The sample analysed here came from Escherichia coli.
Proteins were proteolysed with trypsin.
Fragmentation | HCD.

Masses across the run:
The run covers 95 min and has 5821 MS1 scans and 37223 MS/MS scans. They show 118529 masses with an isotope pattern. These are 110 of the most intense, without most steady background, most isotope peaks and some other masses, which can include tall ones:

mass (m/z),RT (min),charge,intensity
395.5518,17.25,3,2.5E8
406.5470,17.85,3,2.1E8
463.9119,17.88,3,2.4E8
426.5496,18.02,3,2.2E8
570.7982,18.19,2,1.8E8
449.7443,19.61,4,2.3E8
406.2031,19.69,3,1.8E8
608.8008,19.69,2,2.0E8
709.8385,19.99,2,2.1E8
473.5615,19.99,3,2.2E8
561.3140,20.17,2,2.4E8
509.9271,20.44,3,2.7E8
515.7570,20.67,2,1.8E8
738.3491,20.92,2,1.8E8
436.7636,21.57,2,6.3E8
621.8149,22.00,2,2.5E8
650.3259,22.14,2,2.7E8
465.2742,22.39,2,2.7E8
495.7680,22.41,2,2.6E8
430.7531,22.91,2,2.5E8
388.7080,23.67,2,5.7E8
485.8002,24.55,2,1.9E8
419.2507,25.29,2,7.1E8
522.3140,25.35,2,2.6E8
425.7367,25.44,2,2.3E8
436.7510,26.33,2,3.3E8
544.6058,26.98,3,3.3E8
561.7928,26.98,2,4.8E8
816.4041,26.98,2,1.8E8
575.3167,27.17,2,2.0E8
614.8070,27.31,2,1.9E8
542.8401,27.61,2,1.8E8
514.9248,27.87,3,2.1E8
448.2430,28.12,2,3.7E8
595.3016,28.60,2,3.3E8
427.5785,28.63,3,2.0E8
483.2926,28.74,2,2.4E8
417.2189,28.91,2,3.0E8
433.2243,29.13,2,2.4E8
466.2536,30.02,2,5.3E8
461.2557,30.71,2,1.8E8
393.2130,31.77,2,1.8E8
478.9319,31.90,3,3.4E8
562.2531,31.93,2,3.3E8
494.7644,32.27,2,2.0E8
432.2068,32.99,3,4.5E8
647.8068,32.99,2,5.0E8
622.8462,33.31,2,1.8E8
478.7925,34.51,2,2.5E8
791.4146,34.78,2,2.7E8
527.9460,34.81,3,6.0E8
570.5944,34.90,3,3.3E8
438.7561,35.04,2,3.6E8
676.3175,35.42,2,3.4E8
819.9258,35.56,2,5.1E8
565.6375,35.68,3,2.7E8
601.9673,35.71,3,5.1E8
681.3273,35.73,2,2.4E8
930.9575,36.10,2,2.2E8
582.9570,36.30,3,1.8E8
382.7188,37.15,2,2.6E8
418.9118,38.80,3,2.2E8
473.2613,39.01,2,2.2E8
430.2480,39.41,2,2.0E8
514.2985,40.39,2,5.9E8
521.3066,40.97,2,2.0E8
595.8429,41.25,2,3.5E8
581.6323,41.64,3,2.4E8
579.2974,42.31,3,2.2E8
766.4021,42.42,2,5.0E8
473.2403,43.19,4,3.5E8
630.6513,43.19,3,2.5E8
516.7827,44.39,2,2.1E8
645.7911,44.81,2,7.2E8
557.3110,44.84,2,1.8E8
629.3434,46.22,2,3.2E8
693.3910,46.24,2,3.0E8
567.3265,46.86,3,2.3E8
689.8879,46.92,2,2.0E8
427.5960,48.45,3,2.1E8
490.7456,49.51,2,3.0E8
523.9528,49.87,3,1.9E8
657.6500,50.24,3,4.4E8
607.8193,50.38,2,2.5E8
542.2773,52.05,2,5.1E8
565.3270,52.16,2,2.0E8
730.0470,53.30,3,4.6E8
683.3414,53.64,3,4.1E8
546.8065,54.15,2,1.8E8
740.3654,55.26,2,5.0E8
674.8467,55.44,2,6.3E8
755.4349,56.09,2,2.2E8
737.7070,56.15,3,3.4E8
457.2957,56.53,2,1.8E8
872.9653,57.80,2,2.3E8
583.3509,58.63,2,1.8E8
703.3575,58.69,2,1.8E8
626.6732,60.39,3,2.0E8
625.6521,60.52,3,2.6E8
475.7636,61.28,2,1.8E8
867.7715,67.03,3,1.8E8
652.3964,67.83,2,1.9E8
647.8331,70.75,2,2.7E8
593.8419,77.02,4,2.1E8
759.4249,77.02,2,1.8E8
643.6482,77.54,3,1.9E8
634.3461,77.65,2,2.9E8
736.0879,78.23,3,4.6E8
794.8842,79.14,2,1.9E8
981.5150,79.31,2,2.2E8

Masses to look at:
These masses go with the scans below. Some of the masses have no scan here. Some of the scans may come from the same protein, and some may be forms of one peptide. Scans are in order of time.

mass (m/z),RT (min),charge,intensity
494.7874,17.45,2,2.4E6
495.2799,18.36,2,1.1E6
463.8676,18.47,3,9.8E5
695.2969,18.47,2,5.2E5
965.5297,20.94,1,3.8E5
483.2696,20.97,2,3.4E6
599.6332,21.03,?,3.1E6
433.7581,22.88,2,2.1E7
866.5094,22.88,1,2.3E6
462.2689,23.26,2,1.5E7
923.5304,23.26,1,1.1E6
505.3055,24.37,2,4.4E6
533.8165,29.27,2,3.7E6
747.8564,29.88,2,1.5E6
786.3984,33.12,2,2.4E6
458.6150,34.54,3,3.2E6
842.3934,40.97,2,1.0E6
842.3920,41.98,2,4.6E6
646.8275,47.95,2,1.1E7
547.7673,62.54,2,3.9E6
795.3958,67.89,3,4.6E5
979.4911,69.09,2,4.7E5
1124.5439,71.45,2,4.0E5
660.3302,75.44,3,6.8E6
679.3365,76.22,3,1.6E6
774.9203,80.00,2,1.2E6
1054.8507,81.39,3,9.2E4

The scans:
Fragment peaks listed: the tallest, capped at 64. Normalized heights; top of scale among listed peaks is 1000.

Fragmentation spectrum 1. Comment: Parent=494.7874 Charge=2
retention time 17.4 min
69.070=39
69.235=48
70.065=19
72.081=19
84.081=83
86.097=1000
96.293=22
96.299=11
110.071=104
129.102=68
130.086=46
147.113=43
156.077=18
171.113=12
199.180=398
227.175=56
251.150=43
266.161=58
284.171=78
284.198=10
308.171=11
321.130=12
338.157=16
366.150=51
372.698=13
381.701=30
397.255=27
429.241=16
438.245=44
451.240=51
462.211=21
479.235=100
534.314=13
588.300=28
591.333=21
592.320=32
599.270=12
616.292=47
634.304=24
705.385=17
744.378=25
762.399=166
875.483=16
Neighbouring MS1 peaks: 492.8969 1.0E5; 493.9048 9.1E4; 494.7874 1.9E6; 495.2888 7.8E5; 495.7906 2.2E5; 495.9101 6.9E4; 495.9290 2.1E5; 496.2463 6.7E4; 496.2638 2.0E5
Potential peptides:
#1 IIGNGHLHK, 99%
Protein: Isoleucine--tRNA ligase (ileS, Q8XA49)
Marked peaks: 84.081 immonium K-17 | 86.097 immonium L/I | 110.071 immonium H | 129.102 y1-18 | 130.086 y1-17 | 147.113 y1 | 171.113 internal-IG | 199.180 a2 | 227.175 b2 | 251.150 internal-HL | 266.161 y2-18 | 284.171 y2 | 284.198 b3 | 308.171 internal-GHL | 366.150 internal-GNGH | 381.701 y7(2+) | 397.255 y3 | 438.245 y8(2+) | 534.314 y4 | 591.333 y5 | 592.320 b6 | 762.399 y7 | 875.483 y8

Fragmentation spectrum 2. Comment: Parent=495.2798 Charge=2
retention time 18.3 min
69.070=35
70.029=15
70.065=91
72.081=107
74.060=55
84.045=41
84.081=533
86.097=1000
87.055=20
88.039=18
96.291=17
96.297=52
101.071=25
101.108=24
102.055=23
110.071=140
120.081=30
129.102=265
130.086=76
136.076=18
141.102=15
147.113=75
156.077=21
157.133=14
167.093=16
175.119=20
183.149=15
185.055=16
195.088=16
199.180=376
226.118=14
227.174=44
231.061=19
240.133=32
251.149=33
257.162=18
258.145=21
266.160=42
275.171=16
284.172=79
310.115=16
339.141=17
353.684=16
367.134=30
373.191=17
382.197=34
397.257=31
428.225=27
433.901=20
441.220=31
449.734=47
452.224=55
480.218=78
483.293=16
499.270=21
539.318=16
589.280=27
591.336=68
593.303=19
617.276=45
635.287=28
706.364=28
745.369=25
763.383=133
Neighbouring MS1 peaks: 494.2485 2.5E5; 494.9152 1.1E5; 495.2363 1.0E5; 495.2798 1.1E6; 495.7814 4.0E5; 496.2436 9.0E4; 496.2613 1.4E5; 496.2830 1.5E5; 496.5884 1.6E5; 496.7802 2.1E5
Relative to scan 1, the neutral mass is about 0.98 Da heavier. Shared peaks include that scan's b2, y1, y2, y3 and y5. Moved by the same mass, divided by the ion's charge: that scan's b6 to 593.303, y7 to 763.383, y7(2+) to 382.197.
Potential peptides:
#1 IIGN[Deamidated]GHLHK, 99%
Protein: Isoleucine--tRNA ligase (ileS, Q8XA49)
Marked peaks: 84.081 immonium K-17 | 86.097 immonium L/I | 101.108 immonium K | 110.071 immonium H | 129.102 y1-18 | 130.086 y1-17 | 147.113 y1 | 167.093 internal-GH-28 | 195.088 internal-GH | 199.180 a2 | 227.174 b2 | 251.149 internal-HL | 266.160 y2-18 | 284.172 y2 | 310.115 internal-N[Deamidated]GH | 353.684 y6(2+) | 367.134 internal-GN[Deamidated]GH | 382.197 y7(2+) | 397.257 y3 | 591.336 y5 | 593.303 b6 | 706.364 y6 | 763.383 y7

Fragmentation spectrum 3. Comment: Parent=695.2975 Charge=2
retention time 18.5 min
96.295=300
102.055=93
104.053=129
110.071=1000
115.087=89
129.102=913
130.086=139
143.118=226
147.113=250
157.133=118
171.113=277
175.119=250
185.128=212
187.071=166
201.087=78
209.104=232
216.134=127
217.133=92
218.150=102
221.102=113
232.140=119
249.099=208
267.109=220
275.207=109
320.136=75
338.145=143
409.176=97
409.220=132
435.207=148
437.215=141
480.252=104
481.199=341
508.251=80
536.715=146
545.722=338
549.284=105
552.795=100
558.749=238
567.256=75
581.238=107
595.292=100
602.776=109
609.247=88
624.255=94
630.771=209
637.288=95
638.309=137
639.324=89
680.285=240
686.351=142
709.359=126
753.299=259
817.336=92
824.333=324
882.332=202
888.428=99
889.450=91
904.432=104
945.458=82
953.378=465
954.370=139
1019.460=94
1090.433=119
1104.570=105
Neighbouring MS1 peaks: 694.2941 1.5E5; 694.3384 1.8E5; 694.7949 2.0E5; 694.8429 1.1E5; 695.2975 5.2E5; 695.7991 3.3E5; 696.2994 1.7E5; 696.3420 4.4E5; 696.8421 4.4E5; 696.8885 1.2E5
Potential peptides:
#1 VAEHAEIC[Glutathione]GR, 90%
Protein: Isoleucine--tRNA ligase (ileS, Q8XA49)
Marked peaks: 102.055 immonium E | 110.071 immonium H | 143.118 a2 | 171.113 b2 | 175.119 y1 | 232.140 y2 | 320.136 internal-AEH-18 | 338.145 internal-AEH | 409.220 a4 | 437.215 b4 | 480.252 a5 | 508.251 b5 | 536.715 y7-18(2+) | 545.722 y7(2+) | 637.288 b6 | 753.299 y4 | 882.332 y5 | 953.378 y6 | 1090.433 y7

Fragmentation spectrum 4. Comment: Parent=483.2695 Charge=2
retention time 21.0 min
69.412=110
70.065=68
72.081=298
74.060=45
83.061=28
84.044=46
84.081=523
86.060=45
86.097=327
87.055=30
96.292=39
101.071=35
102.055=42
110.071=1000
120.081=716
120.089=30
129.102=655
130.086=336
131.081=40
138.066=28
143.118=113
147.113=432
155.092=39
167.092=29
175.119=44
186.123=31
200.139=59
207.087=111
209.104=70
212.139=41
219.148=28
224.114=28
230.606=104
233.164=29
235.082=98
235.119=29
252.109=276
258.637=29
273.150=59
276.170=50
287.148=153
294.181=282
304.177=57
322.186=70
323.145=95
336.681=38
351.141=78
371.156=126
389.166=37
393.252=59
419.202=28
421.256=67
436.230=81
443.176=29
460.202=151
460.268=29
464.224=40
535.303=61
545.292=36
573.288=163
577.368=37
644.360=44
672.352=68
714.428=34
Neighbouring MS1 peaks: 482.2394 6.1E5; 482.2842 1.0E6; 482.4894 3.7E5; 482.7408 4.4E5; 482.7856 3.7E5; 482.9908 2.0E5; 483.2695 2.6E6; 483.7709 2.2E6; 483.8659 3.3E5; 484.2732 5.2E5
Potential peptides:
#1 HNHALVFK, 99%
Protein: Exoribonuclease 2 (rnb, Q8X7D6)
Marked peaks: 72.081 immonium V | 84.081 immonium K-17 | 86.097 immonium L/I | 87.055 immonium N | 110.071 immonium H | 120.081 immonium F | 129.102 y1-18 | 130.086 y1-17 | 147.113 y1 | 209.104 internal-HA | 224.114 a2 | 230.606 b4(2+) | 235.082 b2-17 | 252.109 b2 | 276.170 y2-18 | 287.148 b5(2+) | 294.181 y2 | 322.186 internal-HAL | 323.145 internal-NHA | 336.681 b6(2+) | 371.156 b3-18 | 389.166 b3 | 393.252 y3 | 421.256 internal-HALV | 436.230 internal-NHAL | 443.176 b4-17 | 460.202 b4 | 545.292 a5 | 573.288 b5 | 577.368 y5 | 644.360 a6 | 672.352 b6 | 714.428 y6

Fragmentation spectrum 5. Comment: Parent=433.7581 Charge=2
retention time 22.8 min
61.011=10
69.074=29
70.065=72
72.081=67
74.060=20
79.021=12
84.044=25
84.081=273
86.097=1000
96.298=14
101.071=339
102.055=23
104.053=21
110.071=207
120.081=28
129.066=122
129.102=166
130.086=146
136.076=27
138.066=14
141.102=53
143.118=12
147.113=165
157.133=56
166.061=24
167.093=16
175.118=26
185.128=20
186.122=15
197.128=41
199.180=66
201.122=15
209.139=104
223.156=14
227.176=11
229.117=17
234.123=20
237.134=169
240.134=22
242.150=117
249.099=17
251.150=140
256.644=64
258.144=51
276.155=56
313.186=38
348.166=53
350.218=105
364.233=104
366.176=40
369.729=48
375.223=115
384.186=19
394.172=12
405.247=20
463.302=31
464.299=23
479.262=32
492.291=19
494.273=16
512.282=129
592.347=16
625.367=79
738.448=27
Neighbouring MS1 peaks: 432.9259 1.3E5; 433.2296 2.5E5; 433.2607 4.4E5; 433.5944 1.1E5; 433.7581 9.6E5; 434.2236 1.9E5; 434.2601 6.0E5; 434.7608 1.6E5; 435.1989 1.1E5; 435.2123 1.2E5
Potential peptides:
#1 GALLHVEK, 99%
Protein: Isoleucine--tRNA ligase (ileS, Q8XA49)
Marked peaks: 72.081 immonium V | 84.044 immonium E-18 | 84.081 immonium K-17 | 86.097 immonium L/I | 101.071 a2 | 102.055 immonium E | 110.071 immonium H | 129.066 b2 | 129.102 y1-18 | 130.086 y1-17 | 147.113 y1 | 157.133 internal-AL-28 | 185.128 internal-AL | 199.180 internal-LL-28 | 201.122 internal-VE-28 | 209.139 internal-HV-28 | 223.156 internal-LH-28 | 227.176 internal-LL | 229.117 internal-VE | 237.134 internal-HV | 242.150 b3 | 251.150 internal-LH | 256.644 y4(2+) | 258.144 y2-18 | 276.155 y2 | 313.186 y5(2+) | 348.166 internal-HVE-18 | 350.218 internal-LHV | 364.233 internal-LLH | 366.176 internal-HVE | 369.729 y6(2+) | 375.223 y3 | 405.247 y7(2+) | 463.302 internal-LLHV | 464.299 a5 | 479.262 internal-LHVE | 492.291 b5 | 494.273 y4-18 | 512.282 y4 | 625.367 y5 | 738.448 y6

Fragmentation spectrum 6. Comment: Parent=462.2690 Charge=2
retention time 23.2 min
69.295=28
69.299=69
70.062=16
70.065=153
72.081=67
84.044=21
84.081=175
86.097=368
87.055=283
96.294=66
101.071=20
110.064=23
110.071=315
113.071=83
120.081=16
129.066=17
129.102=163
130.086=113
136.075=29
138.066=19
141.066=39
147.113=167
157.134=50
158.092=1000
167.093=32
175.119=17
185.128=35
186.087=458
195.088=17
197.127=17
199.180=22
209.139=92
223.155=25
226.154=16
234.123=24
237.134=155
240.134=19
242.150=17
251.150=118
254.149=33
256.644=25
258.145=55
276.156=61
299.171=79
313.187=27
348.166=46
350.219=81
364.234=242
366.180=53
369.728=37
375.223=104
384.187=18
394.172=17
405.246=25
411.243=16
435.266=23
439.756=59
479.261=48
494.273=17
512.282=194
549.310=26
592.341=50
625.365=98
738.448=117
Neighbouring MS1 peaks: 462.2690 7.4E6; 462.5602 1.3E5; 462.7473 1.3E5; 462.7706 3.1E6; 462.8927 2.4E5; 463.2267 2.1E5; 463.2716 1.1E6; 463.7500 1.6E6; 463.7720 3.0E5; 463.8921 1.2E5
Compared with scan 5, this peptide measures about 57.02 Da heavier. Recurring here: scan 5's y3, y4, y4(2+), y5, y5(2+), y6, y6(2+) and y7(2+). Shifted by that mass: scan 5's b2 to 186.087, b3 to 299.171, b5 to 549.310.
Potential peptides:
#1 [Carbamidomethyl]-GALLHVEK, 85%
Protein: Isoleucine--tRNA ligase (ileS, Q8XA49)
Marked peaks: 72.081 immonium V | 84.044 immonium E-18 | 84.081 immonium K-17 | 86.097 immonium L/I | 87.055 a1 | 110.071 immonium H | 129.102 y1-18 | 130.086 y1-17 | 147.113 y1 | 157.134 internal-AL-28 | 158.092 a2 | 185.128 internal-AL | 186.087 b2 | 209.139 internal-HV-28 | 223.155 internal-LH-28 | 237.134 internal-HV | 251.150 internal-LH | 256.644 y4(2+) | 258.145 y2-18 | 276.156 y2 | 299.171 b3 | 313.187 y5(2+) | 348.166 internal-HVE-18 | 350.219 internal-LHV | 364.234 internal-LLH | 366.180 internal-HVE | 369.728 y6(2+) | 375.223 y3 | 405.246 y7(2+) | 479.261 internal-LHVE | 494.273 y4-18 | 512.282 y4 | 549.310 b5 | 625.365 y5 | 738.448 y6

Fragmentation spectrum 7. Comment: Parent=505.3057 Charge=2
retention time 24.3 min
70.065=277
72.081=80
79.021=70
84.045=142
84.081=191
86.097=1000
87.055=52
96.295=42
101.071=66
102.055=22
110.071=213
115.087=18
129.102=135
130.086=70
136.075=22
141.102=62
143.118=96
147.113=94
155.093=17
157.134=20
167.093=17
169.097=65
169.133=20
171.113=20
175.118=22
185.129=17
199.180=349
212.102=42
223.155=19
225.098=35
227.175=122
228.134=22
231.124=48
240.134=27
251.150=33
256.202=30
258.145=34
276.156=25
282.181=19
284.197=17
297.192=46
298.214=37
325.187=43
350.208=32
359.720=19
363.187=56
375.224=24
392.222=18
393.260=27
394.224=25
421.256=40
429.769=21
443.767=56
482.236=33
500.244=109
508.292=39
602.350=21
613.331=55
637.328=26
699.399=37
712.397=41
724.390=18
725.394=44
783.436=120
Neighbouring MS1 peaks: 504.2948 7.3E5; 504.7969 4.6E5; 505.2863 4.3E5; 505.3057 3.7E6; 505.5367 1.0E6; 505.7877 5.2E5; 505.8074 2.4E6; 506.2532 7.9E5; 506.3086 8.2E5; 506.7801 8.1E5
Potential peptides:
#1 IIAVIHSEK, 99%
Protein: Exoribonuclease 2 (rnb, Q8X7D6)
Marked peaks: 72.081 immonium V | 84.045 immonium E-18 | 84.081 immonium K-17 | 86.097 immonium L/I | 102.055 immonium E | 110.071 immonium H | 129.102 y1-18 | 130.086 y1-17 | 143.118 internal-AV-28 | 147.113 y1 | 157.134 internal-IA-28 | 171.113 internal-AV | 185.129 internal-IA | 199.180 a2 | 223.155 internal-IH-28 | 225.098 internal-HS | 227.175 b2 | 251.150 internal-IH | 258.145 y2-18 | 276.156 y2 | 284.197 internal-IAV | 298.214 b3 | 363.187 y3 | 392.222 y7(2+) | 421.256 internal-AVIH | 482.236 y4-18 | 500.244 y4 | 613.331 y5 | 712.397 y6 | 783.436 y7

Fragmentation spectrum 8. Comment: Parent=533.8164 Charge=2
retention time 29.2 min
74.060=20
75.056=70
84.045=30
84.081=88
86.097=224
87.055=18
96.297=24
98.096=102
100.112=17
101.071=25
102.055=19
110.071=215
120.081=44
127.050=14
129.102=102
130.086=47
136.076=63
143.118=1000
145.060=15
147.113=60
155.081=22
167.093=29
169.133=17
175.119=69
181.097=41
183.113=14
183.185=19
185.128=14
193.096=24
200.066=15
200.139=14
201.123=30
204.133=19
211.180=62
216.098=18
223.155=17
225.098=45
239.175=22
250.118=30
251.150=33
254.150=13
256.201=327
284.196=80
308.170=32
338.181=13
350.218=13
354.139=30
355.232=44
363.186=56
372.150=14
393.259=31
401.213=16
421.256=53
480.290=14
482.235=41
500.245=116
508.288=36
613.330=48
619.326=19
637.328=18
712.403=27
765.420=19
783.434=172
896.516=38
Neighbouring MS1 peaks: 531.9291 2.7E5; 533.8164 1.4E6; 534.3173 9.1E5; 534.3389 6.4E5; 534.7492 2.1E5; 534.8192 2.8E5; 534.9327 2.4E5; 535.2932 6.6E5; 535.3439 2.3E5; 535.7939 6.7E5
Compared with scan 7, this peptide measures about 57.02 Da heavier. The peaks in common include scan 7's y1, y3, y4, y5, y6 and y7. Shifted by that mass: scan 7's b2 to 284.196, b3 to 355.232.
Potential peptides:
#1 [Carbamidomethyl]-IIAVIHSEK, 90%
Protein: Exoribonuclease 2 (rnb, Q8X7D6)
Marked peaks: 84.045 immonium E-18 | 84.081 immonium K-17 | 86.097 immonium L/I | 102.055 immonium E | 110.071 immonium H | 129.102 y1-18 | 130.086 y1-17 | 143.118 a1 | 147.113 y1 | 185.128 internal-IA | 223.155 internal-IH-28 | 225.098 internal-HS | 251.150 internal-IH | 256.201 a2 | 284.196 b2 | 338.181 internal-IHS | 350.218 internal-VIH | 354.139 internal-HSE | 355.232 b3 | 363.186 y3 | 421.256 internal-AVIH | 482.235 y4-18 | 500.245 y4 | 613.330 y5 | 712.403 y6 | 765.420 y7-18 | 783.434 y7 | 896.516 y8

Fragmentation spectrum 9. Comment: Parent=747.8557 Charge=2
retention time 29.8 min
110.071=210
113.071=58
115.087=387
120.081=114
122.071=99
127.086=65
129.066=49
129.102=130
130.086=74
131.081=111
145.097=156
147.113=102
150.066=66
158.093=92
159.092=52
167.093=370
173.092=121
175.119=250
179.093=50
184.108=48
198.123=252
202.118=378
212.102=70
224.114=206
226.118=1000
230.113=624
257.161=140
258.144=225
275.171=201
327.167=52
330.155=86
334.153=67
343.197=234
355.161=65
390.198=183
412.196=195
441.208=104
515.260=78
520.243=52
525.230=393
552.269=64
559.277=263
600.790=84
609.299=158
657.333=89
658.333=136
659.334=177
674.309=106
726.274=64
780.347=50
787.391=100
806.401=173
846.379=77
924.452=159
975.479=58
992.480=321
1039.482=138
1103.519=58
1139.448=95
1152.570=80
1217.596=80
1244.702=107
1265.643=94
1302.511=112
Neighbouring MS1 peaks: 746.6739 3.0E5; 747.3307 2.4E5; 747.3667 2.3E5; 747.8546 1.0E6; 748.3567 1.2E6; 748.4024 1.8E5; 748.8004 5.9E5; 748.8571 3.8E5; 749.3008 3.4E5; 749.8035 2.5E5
Potential peptides:
#1 [Carbamidomethyl]-ATPQWFVSMDQK, 85%
Protein: Isoleucine--tRNA ligase (ileS, Q8XA49)
Marked peaks: 120.081 immonium F | 129.066 b1 | 129.102 y1-18 | 130.086 y1-17 | 147.113 y1 | 159.092 immonium W | 202.118 a2 | 212.102 b2-18 | 230.113 b2 | 257.161 y2-18 | 258.144 y2-17 | 275.171 y2 | 327.167 b3 | 390.198 y3 | 412.196 internal-PQW | 658.333 internal-PQWFV

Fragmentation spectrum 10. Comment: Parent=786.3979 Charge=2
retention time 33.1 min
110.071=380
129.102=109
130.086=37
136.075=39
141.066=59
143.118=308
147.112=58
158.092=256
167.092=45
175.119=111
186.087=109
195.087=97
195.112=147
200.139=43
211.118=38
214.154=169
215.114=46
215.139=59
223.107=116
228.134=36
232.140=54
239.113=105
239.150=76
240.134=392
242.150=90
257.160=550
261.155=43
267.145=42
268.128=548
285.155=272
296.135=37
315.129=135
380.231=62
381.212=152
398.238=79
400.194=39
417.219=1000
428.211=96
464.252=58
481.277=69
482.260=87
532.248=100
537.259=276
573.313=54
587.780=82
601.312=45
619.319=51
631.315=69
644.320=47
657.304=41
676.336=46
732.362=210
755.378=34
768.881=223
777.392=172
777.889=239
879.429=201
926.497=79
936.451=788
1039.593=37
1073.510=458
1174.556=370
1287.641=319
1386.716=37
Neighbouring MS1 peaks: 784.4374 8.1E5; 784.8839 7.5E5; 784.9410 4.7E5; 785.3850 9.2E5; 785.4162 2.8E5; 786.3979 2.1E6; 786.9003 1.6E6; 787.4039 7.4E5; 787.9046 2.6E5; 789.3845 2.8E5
Potential peptides: unknown

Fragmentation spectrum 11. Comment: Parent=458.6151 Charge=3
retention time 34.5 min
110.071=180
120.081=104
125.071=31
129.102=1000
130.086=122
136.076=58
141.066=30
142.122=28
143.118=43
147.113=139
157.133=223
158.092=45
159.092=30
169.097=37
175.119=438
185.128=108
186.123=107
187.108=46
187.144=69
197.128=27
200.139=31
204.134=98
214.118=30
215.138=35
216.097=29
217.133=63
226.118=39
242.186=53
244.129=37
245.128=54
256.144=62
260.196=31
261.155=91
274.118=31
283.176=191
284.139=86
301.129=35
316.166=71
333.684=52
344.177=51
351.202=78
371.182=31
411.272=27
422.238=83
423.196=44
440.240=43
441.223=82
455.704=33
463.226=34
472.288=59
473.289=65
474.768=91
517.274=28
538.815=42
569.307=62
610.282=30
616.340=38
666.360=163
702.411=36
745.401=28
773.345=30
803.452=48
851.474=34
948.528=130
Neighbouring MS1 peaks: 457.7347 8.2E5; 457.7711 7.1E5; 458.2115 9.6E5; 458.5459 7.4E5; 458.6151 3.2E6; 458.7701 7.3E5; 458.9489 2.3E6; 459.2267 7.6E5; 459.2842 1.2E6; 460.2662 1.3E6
Potential peptides:
#1 LAIKPGKPFAFGK, 99%
Protein: Molybdopterin molybdenumtransferase (moeA, P12281)
Marked peaks: 120.081 immonium F | 129.102 y1-18 | 130.086 y1-17 | 147.113 y1 | 157.133 a2 | 185.128 b2 | 186.123 y2-18 | 187.108 y2-17 | 204.134 y2 | 283.176 internal-KPG | 316.166 internal-PFA | 333.684 y6(2+) | 351.202 y3 | 411.272 internal-KPGK | 422.238 y4 | 474.768 y9(2+) | 538.815 y10(2+) | 569.307 y5 | 666.360 y6 | 851.474 y8 | 948.528 y9

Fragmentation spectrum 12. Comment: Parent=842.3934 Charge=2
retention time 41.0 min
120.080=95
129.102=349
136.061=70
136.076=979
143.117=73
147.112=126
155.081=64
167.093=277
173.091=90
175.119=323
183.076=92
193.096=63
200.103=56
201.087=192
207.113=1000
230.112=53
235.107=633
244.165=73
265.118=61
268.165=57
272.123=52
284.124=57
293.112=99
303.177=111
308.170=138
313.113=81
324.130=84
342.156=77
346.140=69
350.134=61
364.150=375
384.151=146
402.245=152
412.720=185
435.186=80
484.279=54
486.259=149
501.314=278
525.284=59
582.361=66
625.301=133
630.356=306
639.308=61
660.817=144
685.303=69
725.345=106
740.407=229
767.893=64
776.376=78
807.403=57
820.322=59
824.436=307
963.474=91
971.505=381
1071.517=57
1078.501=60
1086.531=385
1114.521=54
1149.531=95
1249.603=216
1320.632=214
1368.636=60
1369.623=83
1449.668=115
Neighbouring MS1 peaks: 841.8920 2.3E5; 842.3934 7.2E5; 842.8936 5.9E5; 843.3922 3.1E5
Potential peptides:
#1 AYEAYDFH[Carbamidomethyl]EVVQR, 90%
Protein: Isoleucine--tRNA ligase (ileS, Q8XA49)
Marked peaks: 120.080 immonium F | 136.076 immonium Y | 173.091 internal-EA-28 | 175.119 y1 | 183.076 internal-EA-18 | 201.087 internal-EA | 207.113 a2 | 235.107 b2 | 265.118 internal-YE-28 | 293.112 internal-YE | 303.177 y2 | 324.130 internal-H[Carbamidomethyl]E | 342.156 internal-FH[Carbamidomethyl] | 346.140 b3-18 | 350.134 internal-AYD | 364.150 b3 | 402.245 y3 | 412.720 y6(2+) | 435.186 b4 | 486.259 y7(2+) | 501.314 y4 | 625.301 y9(2+) | 630.356 y5 | 660.817 y10(2+) | 725.345 y11(2+) | 807.403 y6-17 | 824.436 y6 | 971.505 y7 | 1086.531 y8 | 1249.603 y9 | 1320.632 y10 | 1449.668 y11

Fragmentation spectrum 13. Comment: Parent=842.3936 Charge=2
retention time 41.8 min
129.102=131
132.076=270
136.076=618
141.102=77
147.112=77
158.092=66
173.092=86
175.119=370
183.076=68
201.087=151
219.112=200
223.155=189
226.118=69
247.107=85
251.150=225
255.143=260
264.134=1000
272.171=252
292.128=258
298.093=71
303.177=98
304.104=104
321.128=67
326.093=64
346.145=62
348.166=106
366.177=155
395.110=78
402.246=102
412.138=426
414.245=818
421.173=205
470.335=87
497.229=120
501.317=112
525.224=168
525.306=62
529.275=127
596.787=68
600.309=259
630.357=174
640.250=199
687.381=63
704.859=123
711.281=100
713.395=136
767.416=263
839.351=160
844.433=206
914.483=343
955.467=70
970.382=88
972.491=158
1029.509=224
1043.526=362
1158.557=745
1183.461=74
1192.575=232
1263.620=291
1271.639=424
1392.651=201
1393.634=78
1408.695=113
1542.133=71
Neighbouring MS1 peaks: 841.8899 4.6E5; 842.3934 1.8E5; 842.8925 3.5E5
The same precursor as scan 12. A modification may sit on another residue here, which would move the fragments between the two sites. Shared peaks include that scan's y1, y2, y3, y4 and y5.
Potential peptides:
#1 [Carbamidomethyl]-AYEAYDFHEVVQR, 65%
Protein: Isoleucine--tRNA ligase (ileS, Q8XA49), if the peptide is right
Marked peaks: 136.076 immonium Y | 158.092 y1-17 | 175.119 y1 | 264.134 a2 | 292.128 b2 | 303.177 y2 | 348.166 internal-HEV-18 | 366.177 internal-HEV | 402.246 y3 | 421.173 b3 | 501.317 y4 | 596.787 y9(2+) | 630.357 y5 | 767.416 y6 | 914.483 y7 | 1029.509 y8 | 1183.461 b9 | 1192.575 y9 | 1263.620 y10 | 1392.651 y11

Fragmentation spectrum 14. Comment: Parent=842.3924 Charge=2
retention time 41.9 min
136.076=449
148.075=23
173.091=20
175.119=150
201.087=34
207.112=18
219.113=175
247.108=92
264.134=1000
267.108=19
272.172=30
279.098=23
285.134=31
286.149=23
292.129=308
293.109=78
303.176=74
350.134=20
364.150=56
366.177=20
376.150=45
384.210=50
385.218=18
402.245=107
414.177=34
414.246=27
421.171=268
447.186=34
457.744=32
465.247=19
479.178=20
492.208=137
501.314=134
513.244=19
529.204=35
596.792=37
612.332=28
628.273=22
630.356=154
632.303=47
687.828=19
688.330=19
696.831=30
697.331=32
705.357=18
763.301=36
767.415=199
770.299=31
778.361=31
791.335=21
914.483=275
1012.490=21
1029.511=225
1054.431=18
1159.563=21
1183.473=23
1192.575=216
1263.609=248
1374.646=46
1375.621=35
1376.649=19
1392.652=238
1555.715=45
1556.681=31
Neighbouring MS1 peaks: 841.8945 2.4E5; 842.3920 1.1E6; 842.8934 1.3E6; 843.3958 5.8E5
Same precursor as scan 12. A modification may sit on another residue here, which would move the fragments between the two sites. The peaks in common include that scan's y1, y2, y3, y4 and y5.
Potential peptides:
#1 [Carbamidomethyl]-AYEAYDFHEVVQR, 85%
Protein: Isoleucine--tRNA ligase (ileS, Q8XA49)
Marked peaks: 136.076 immonium Y | 173.091 internal-EA-28 | 175.119 y1 | 201.087 internal-EA | 264.134 a2 | 267.108 internal-HE | 279.098 internal-YD | 285.134 internal-FH | 286.149 y2-17 | 292.129 b2 | 303.176 y2 | 350.134 internal-AYD | 364.150 internal-YEA | 366.177 internal-HEV | 384.210 y6(2+) | 385.218 y3-17 | 402.245 y3 | 414.177 internal-FHE | 421.171 b3 | 457.744 y7(2+) | 465.247 internal-HEVV | 479.178 internal-EAYD | 492.208 b4 | 501.314 y4 | 513.244 internal-FHEV | 529.204 internal-DFHE | 596.792 y9(2+) | 630.356 y5 | 632.303 y10(2+) | 687.828 y11-18(2+) | 688.330 y11-18(2+) M+1 | 696.831 y11(2+) | 697.331 y11(2+) M+1 | 767.415 y6 | 770.299 b6 | 778.361 y12(2+) | 914.483 y7 | 1012.490 y8-17 | 1029.511 y8 | 1054.431 b8 | 1183.473 b9 | 1192.575 y9 | 1263.609 y10 | 1374.646 y11-18 | 1375.621 y11-17 | 1392.652 y11 | 1555.715 y12

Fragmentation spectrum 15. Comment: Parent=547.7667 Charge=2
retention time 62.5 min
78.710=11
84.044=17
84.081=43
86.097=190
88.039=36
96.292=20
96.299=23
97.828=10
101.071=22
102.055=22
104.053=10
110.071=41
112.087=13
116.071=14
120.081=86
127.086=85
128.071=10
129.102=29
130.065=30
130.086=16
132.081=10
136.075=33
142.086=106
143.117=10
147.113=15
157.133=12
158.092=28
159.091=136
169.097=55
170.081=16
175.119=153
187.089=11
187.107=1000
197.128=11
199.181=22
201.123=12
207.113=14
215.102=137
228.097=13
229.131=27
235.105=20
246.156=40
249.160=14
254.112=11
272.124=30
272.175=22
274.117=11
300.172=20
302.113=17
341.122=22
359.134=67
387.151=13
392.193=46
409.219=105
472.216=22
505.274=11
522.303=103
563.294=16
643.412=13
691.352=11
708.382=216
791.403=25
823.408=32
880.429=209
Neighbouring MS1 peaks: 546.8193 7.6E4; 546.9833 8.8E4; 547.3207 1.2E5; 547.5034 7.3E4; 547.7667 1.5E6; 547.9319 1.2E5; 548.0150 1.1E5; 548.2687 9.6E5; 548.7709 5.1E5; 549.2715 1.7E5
Potential peptides:
#1 DVGDWLYAR, 99%
Protein: Exoribonuclease 2 (rnb, Q8X7D6)
Marked peaks: 86.097 immonium L/I | 88.039 a1 | 112.087 immonium R-17 | 136.075 immonium Y | 158.092 y1-17 | 159.091 immonium W | 175.119 y1 | 187.107 a2 | 215.102 b2 | 229.131 y2-17 | 246.156 y2 | 254.112 b3-18 | 272.124 b3 | 272.175 internal-WL-28 | 274.117 internal-DW-28 | 300.172 internal-WL | 302.113 internal-DW | 359.134 internal-GDW | 387.151 b4 | 392.193 y3-17 | 409.219 y3 | 472.216 internal-GDWL | 505.274 y4-17 | 522.303 y4 | 691.352 y5-17 | 708.382 y5 | 823.408 y6 | 880.429 y7

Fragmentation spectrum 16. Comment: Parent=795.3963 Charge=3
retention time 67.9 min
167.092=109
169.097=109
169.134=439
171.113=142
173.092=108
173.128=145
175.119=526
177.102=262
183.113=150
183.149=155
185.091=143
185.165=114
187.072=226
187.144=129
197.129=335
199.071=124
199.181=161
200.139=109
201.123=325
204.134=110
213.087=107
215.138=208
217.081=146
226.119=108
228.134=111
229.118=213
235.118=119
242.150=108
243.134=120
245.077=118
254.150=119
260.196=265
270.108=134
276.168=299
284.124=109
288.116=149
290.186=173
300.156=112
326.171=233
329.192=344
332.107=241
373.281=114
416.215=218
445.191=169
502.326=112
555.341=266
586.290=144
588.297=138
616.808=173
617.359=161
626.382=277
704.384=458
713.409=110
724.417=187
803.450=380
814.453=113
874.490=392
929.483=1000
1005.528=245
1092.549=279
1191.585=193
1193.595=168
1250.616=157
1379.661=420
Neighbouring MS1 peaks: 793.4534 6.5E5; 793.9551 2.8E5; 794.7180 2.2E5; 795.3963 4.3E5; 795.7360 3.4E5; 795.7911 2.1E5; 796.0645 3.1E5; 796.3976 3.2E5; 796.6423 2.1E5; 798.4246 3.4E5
Potential peptides:
#1 RLWVASTDYTGEMAVSDEILK, 99%
Protein: Isoleucine--tRNA ligase (ileS, Q8XA49)
Marked peaks: 171.113 internal-VA | 187.072 internal-GE | 187.144 y3(2+) | 199.071 internal-TD-18 | 215.138 internal-EI-28 | 217.081 internal-TD | 243.134 internal-EI | 245.077 internal-DE | 260.196 y2 | 332.107 internal-SDE | 373.281 y3 | 445.191 internal-SDEI | 502.326 y4 | 555.341 b4 | 588.297 b10-18(2+) | 616.808 b11-18(2+) | 626.382 b5 | 704.384 y6 | 713.409 b6 | 803.450 y7 | 814.453 b7 | 874.490 y8 | 929.483 b8 | 1005.528 y9 | 1092.549 b9 | 1191.585 y11 | 1193.595 b10 | 1250.616 b11 | 1379.661 b12

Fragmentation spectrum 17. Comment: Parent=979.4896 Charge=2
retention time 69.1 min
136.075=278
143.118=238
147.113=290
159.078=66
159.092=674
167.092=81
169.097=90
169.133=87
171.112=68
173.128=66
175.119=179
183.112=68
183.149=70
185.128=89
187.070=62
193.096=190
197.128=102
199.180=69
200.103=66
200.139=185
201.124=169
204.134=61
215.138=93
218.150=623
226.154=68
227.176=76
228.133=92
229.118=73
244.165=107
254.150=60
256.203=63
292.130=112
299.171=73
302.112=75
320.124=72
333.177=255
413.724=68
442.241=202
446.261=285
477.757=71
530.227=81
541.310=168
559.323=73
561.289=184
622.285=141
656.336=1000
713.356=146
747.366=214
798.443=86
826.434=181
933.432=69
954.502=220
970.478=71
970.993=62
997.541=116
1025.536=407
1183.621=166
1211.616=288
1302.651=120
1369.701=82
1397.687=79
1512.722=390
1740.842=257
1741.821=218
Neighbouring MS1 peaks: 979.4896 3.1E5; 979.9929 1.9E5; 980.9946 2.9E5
Potential peptides:
#1 [Carbamidomethyl]-RVEVDGIQAWWDLDAK, 65%
Protein: Isoleucine--tRNA ligase (ileS, Q8XA49), if the peptide is right
Marked peaks: 143.118 internal-GI-28 | 147.113 y1 | 159.078 internal-DA-28 | 159.092 immonium W | 171.112 internal-GI | 187.070 internal-DA | 200.103 internal-QA | 200.139 y2-18 | 201.124 y2-17 | 218.150 y2 | 229.118 internal-VE | 299.171 internal-GIQ | 302.112 internal-WD | 333.177 y3 | 442.241 b3 | 446.261 y4 | 477.757 b8(2+) | 530.227 internal-WDLD | 541.310 b4 | 561.289 y5 | 656.336 b5 | 713.356 b6 | 747.366 y6 | 798.443 a7 | 826.434 b7 | 954.502 b8 | 970.478 p-18(2+) | 997.541 a9 | 1025.536 b9 | 1183.621 a10 | 1211.616 b10 | 1302.651 y11 | 1369.701 a11 | 1397.687 b11 | 1512.722 b12 | 1740.842 b14

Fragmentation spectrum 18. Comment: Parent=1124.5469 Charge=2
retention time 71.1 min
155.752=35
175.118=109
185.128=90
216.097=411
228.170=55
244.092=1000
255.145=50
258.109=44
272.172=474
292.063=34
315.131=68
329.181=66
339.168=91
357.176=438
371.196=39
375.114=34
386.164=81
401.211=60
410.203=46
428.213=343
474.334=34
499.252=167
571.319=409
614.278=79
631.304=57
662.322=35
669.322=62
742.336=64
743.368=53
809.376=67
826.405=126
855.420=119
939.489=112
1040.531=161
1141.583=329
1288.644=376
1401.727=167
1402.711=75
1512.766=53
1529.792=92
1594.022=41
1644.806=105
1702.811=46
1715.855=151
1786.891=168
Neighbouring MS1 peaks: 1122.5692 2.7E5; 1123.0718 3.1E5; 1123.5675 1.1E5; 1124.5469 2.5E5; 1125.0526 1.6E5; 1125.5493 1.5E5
Potential peptides: unidentified

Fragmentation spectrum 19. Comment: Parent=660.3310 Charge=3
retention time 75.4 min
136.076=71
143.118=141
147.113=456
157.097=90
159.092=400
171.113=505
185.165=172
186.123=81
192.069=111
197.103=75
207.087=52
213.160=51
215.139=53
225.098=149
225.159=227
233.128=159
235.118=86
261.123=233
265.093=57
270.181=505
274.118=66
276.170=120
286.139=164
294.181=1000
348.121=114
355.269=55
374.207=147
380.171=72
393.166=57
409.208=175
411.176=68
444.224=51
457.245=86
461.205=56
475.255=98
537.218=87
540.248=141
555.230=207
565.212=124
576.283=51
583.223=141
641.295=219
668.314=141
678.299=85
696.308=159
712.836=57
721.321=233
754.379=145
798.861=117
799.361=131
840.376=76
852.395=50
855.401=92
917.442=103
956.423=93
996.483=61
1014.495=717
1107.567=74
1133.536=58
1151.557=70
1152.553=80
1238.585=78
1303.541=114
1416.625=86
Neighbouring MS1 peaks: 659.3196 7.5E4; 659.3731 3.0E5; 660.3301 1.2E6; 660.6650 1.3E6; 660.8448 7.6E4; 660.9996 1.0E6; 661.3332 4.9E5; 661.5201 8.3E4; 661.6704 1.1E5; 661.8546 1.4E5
Potential peptides:
#1 LGVLGDWSHPYLTMDFK, 99%
Protein: Isoleucine--tRNA ligase (ileS, Q8XA49)
Marked peaks: 136.076 immonium Y | 143.118 a2 | 147.113 y1 | 157.097 internal-GV | 159.092 immonium W | 171.113 b2 | 185.165 internal-VL-28 | 197.103 internal-SH-28 | 207.087 internal-SH-18 | 213.160 internal-VL | 215.139 internal-LT | 225.098 internal-SH | 233.128 internal-PY-28 | 235.118 internal-HP | 261.123 internal-PY | 270.181 b3 | 274.118 internal-WS | 276.170 y2-18 | 286.139 internal-LGD | 294.181 y2 | 348.121 internal-TMD | 374.207 internal-PYL | 393.166 internal-WSH-18 | 409.208 y3 | 411.176 internal-WSH | 461.205 internal-LTMD | 475.255 internal-PYLT | 540.248 y4 | 576.283 y9(2+) | 641.295 y5 | 712.836 y11(2+) | 721.321 internal-PYLTMD | 754.379 y6 | 798.861 y13(2+) | 799.361 y13(2+) M+1 | 855.401 y14(2+) | 917.442 y7 | 996.483 y8-18 | 1014.495 y8 | 1133.536 y9-18 | 1151.557 y9 | 1152.553 y9 M+1 | 1238.585 y10

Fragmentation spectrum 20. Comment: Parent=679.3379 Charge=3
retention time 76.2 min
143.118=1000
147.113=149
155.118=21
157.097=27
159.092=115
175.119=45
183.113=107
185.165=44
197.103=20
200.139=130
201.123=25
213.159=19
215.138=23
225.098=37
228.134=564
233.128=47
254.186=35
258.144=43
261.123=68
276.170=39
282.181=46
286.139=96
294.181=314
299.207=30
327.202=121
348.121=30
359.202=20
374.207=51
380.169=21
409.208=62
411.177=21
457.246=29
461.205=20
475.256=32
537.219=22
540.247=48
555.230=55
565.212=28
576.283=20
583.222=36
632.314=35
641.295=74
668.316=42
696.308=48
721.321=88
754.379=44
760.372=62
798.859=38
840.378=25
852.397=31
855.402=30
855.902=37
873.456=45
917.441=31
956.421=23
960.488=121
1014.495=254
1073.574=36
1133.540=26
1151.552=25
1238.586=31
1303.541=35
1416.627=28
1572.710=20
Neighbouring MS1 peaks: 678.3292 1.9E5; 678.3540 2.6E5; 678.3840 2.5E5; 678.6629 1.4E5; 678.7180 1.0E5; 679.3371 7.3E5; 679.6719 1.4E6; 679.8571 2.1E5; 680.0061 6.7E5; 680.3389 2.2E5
Compared with scan 19, the neutral mass is about 57.02 Da heavier. The peaks in common include scan 19's y6, y7, y8, y9, y9(2+), y10, y13(2+) and y14(2+). Shifted by that mass: scan 19's b2 to 228.134, b3 to 327.202.
Potential peptides:
#1 [Carbamidomethyl]-LGVLGDWSHPYLTMDFK, 75%
Protein: Isoleucine--tRNA ligase (ileS, Q8XA49), if the peptide is right
Marked peaks: 143.118 a1 | 147.113 y1 | 157.097 internal-GV | 159.092 immonium W | 185.165 internal-VL-28 | 197.103 internal-SH-28 | 200.139 a2 | 213.159 internal-VL | 215.138 internal-LT | 225.098 internal-SH | 228.134 b2 | 233.128 internal-PY-28 | 261.123 internal-PY | 276.170 y2-18 | 286.139 internal-LGD | 294.181 y2 | 299.207 a3 | 327.202 b3 | 348.121 internal-TMD | 374.207 internal-PYL | 409.208 y3 | 411.177 internal-WSH | 461.205 internal-LTMD | 475.256 internal-PYLT | 540.247 y4 | 576.283 y9(2+) | 641.295 y5 | 721.321 internal-PYLTMD | 754.379 y6 | 798.859 y13(2+) | 855.402 y14(2+) | 855.902 y14(2+) M+1 | 917.441 y7 | 1014.495 y8 | 1133.540 y9-18 | 1151.552 y9 | 1238.586 y10

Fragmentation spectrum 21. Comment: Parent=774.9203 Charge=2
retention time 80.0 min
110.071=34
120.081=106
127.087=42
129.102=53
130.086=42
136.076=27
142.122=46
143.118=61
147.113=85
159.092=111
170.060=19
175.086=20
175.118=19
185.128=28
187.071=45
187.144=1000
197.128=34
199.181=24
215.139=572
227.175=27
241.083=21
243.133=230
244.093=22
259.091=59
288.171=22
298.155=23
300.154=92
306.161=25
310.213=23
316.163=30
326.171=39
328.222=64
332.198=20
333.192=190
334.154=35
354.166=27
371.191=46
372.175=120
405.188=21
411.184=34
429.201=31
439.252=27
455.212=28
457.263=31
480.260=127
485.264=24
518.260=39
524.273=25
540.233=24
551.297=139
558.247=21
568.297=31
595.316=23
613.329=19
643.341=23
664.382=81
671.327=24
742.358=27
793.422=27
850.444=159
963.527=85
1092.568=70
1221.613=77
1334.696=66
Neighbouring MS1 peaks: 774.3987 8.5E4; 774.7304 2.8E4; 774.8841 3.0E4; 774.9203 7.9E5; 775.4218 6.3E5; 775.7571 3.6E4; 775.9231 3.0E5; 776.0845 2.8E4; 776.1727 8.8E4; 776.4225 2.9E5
Potential peptides:
#1 TILEELGEIAFWK, 99%
Protein: Molybdopterin molybdenumtransferase (moeA, P12281)
Marked peaks: 120.081 immonium F | 129.102 y1-18 | 130.086 y1-17 | 147.113 y1 | 159.092 immonium W | 185.128 internal-IA | 187.071 internal-GE | 187.144 a2 | 197.128 b2-18 | 199.181 internal-IL-28 | 215.139 b2 | 227.175 internal-IL | 241.083 internal-EE-18 | 243.133 internal-LE | 259.091 internal-EE | 300.154 internal-ELG | 306.161 internal-FW-28 | 310.213 b3-18 | 316.163 y2-17 | 328.222 b3 | 332.198 internal-IAF | 333.192 y2 | 334.154 internal-FW | 354.166 internal-LEE-18 | 371.191 internal-GEIA | 372.175 internal-LEE | 439.252 b4-18 | 457.263 b4 | 480.260 y3 | 551.297 y4 | 568.297 b5-18 | 664.382 y5 | 793.422 y6 | 850.444 y7 | 963.527 y8 | 1092.568 y9 | 1221.613 y10 | 1334.696 y11

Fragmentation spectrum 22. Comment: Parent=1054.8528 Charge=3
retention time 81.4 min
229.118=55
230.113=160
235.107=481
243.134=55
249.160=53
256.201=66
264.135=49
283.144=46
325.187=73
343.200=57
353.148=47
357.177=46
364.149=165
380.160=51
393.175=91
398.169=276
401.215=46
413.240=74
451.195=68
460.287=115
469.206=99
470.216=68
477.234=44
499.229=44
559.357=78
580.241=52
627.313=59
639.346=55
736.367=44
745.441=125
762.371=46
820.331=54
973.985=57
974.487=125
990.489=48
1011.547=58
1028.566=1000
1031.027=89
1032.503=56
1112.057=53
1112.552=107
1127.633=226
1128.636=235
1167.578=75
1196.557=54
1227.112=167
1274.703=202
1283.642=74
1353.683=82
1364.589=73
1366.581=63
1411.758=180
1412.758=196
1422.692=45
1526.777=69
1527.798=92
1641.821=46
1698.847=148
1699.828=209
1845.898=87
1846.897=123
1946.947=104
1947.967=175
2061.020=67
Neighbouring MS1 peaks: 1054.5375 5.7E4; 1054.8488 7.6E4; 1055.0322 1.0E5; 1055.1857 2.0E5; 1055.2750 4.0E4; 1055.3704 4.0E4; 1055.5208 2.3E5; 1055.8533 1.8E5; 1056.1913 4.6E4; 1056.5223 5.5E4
Potential peptides:
#1 SFYAELTQYITFGDDHFVPWWVTLAR, 99%
Protein: Exoribonuclease 2 (rnb, Q8X7D6)
Marked peaks: 230.113 internal-TQ | 235.107 b2 | 243.134 internal-EL | 325.187 internal-LTQ-18 | 343.200 internal-LTQ | 364.149 internal-YAE | 380.160 b3-18 | 393.175 internal-TQY | 398.169 b3 | 451.195 b4-18 | 460.287 y4 | 469.206 b4 | 470.216 internal-PWW | 477.234 internal-YAEL | 499.229 internal-DHFV | 559.357 y5 | 580.241 b5-18 | 745.441 y6 | 973.985 y16(2+) | 974.487 y16(2+) M+1 | 1011.547 y8-17 | 1028.566 y8 | 1112.057 y18(2+) | 1112.552 y18(2+) M+1 | 1127.633 y9 | 1128.636 y9 M+1 | 1167.578 y19-17(2+) | 1274.703 y10 | 1411.758 y11 | 1412.758 y11 M+1 | 1526.777 y12 | 1641.821 y13 | 1698.847 y14 | 1845.898 y15 | 1846.897 y15 M+1 | 1946.947 y16

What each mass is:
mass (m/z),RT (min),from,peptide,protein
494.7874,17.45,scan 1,IIGNGHLHK,ileS
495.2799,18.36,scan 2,IIGN[Deamidated]GHLHK,ileS
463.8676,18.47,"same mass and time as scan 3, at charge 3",VAEHAEIC[Glutathione]GR,ileS
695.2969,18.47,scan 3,VAEHAEIC[Glutathione]GR,ileS
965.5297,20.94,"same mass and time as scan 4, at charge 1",HNHALVFK,rnb
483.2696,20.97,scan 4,HNHALVFK,rnb
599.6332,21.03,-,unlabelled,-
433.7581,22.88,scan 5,GALLHVEK,ileS
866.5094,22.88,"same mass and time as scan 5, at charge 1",GALLHVEK,ileS
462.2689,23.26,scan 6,[Carbamidomethyl]-GALLHVEK,ileS
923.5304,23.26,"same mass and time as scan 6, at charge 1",[Carbamidomethyl]-GALLHVEK,ileS
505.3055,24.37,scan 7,IIAVIHSEK,rnb
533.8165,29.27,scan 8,[Carbamidomethyl]-IIAVIHSEK,rnb
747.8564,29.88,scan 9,[Carbamidomethyl]-ATPQWFVSMDQK,ileS
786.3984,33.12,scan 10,unlabelled,-
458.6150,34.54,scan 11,LAIKPGKPFAFGK,moeA
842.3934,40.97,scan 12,AYEAYDFH[Carbamidomethyl]EVVQR,ileS
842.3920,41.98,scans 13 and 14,[Carbamidomethyl]-AYEAYDFHEVVQR,ileS
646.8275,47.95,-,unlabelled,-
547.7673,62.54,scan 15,DVGDWLYAR,rnb
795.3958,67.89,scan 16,RLWVASTDYTGEMAVSDEILK,ileS
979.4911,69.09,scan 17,[Carbamidomethyl]-RVEVDGIQAWWDLDAK (uncertain),"ileS, if the peptide is right"
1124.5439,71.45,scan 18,unlabelled,-
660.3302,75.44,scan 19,LGVLGDWSHPYLTMDFK,ileS
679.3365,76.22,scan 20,[Carbamidomethyl]-LGVLGDWSHPYLTMDFK (uncertain),"ileS, if the peptide is right"
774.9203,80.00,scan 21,TILEELGEIAFWK,moeA
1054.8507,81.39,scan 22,SFYAELTQYITFGDDHFVPWWVTLAR,rnb

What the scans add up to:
- Scans 1, 2, 3, 5, 6, 9, 12, 14, 16 and 19: 7 peptides of Isoleucine--tRNA ligase (ileS, Q8XA49). These scans cover residues 144-160, 172-180, 391-398, 417-428, 626-646, 702-714 and 914-923 of its 938 residues. Scans 13, 17 and 20 may belong here too.
- Scans 4, 7, 8, 15 and 22: 4 peptides of Exoribonuclease 2 (rnb, Q8X7D6). These scans cover residues 60-68, 142-167, 352-359 and 544-552 of its 644 residues.
- Scans 11 and 21: 2 peptides of Molybdopterin molybdenumtransferase (moeA, P12281). These scans cover residues 263-288 of its 411 residues.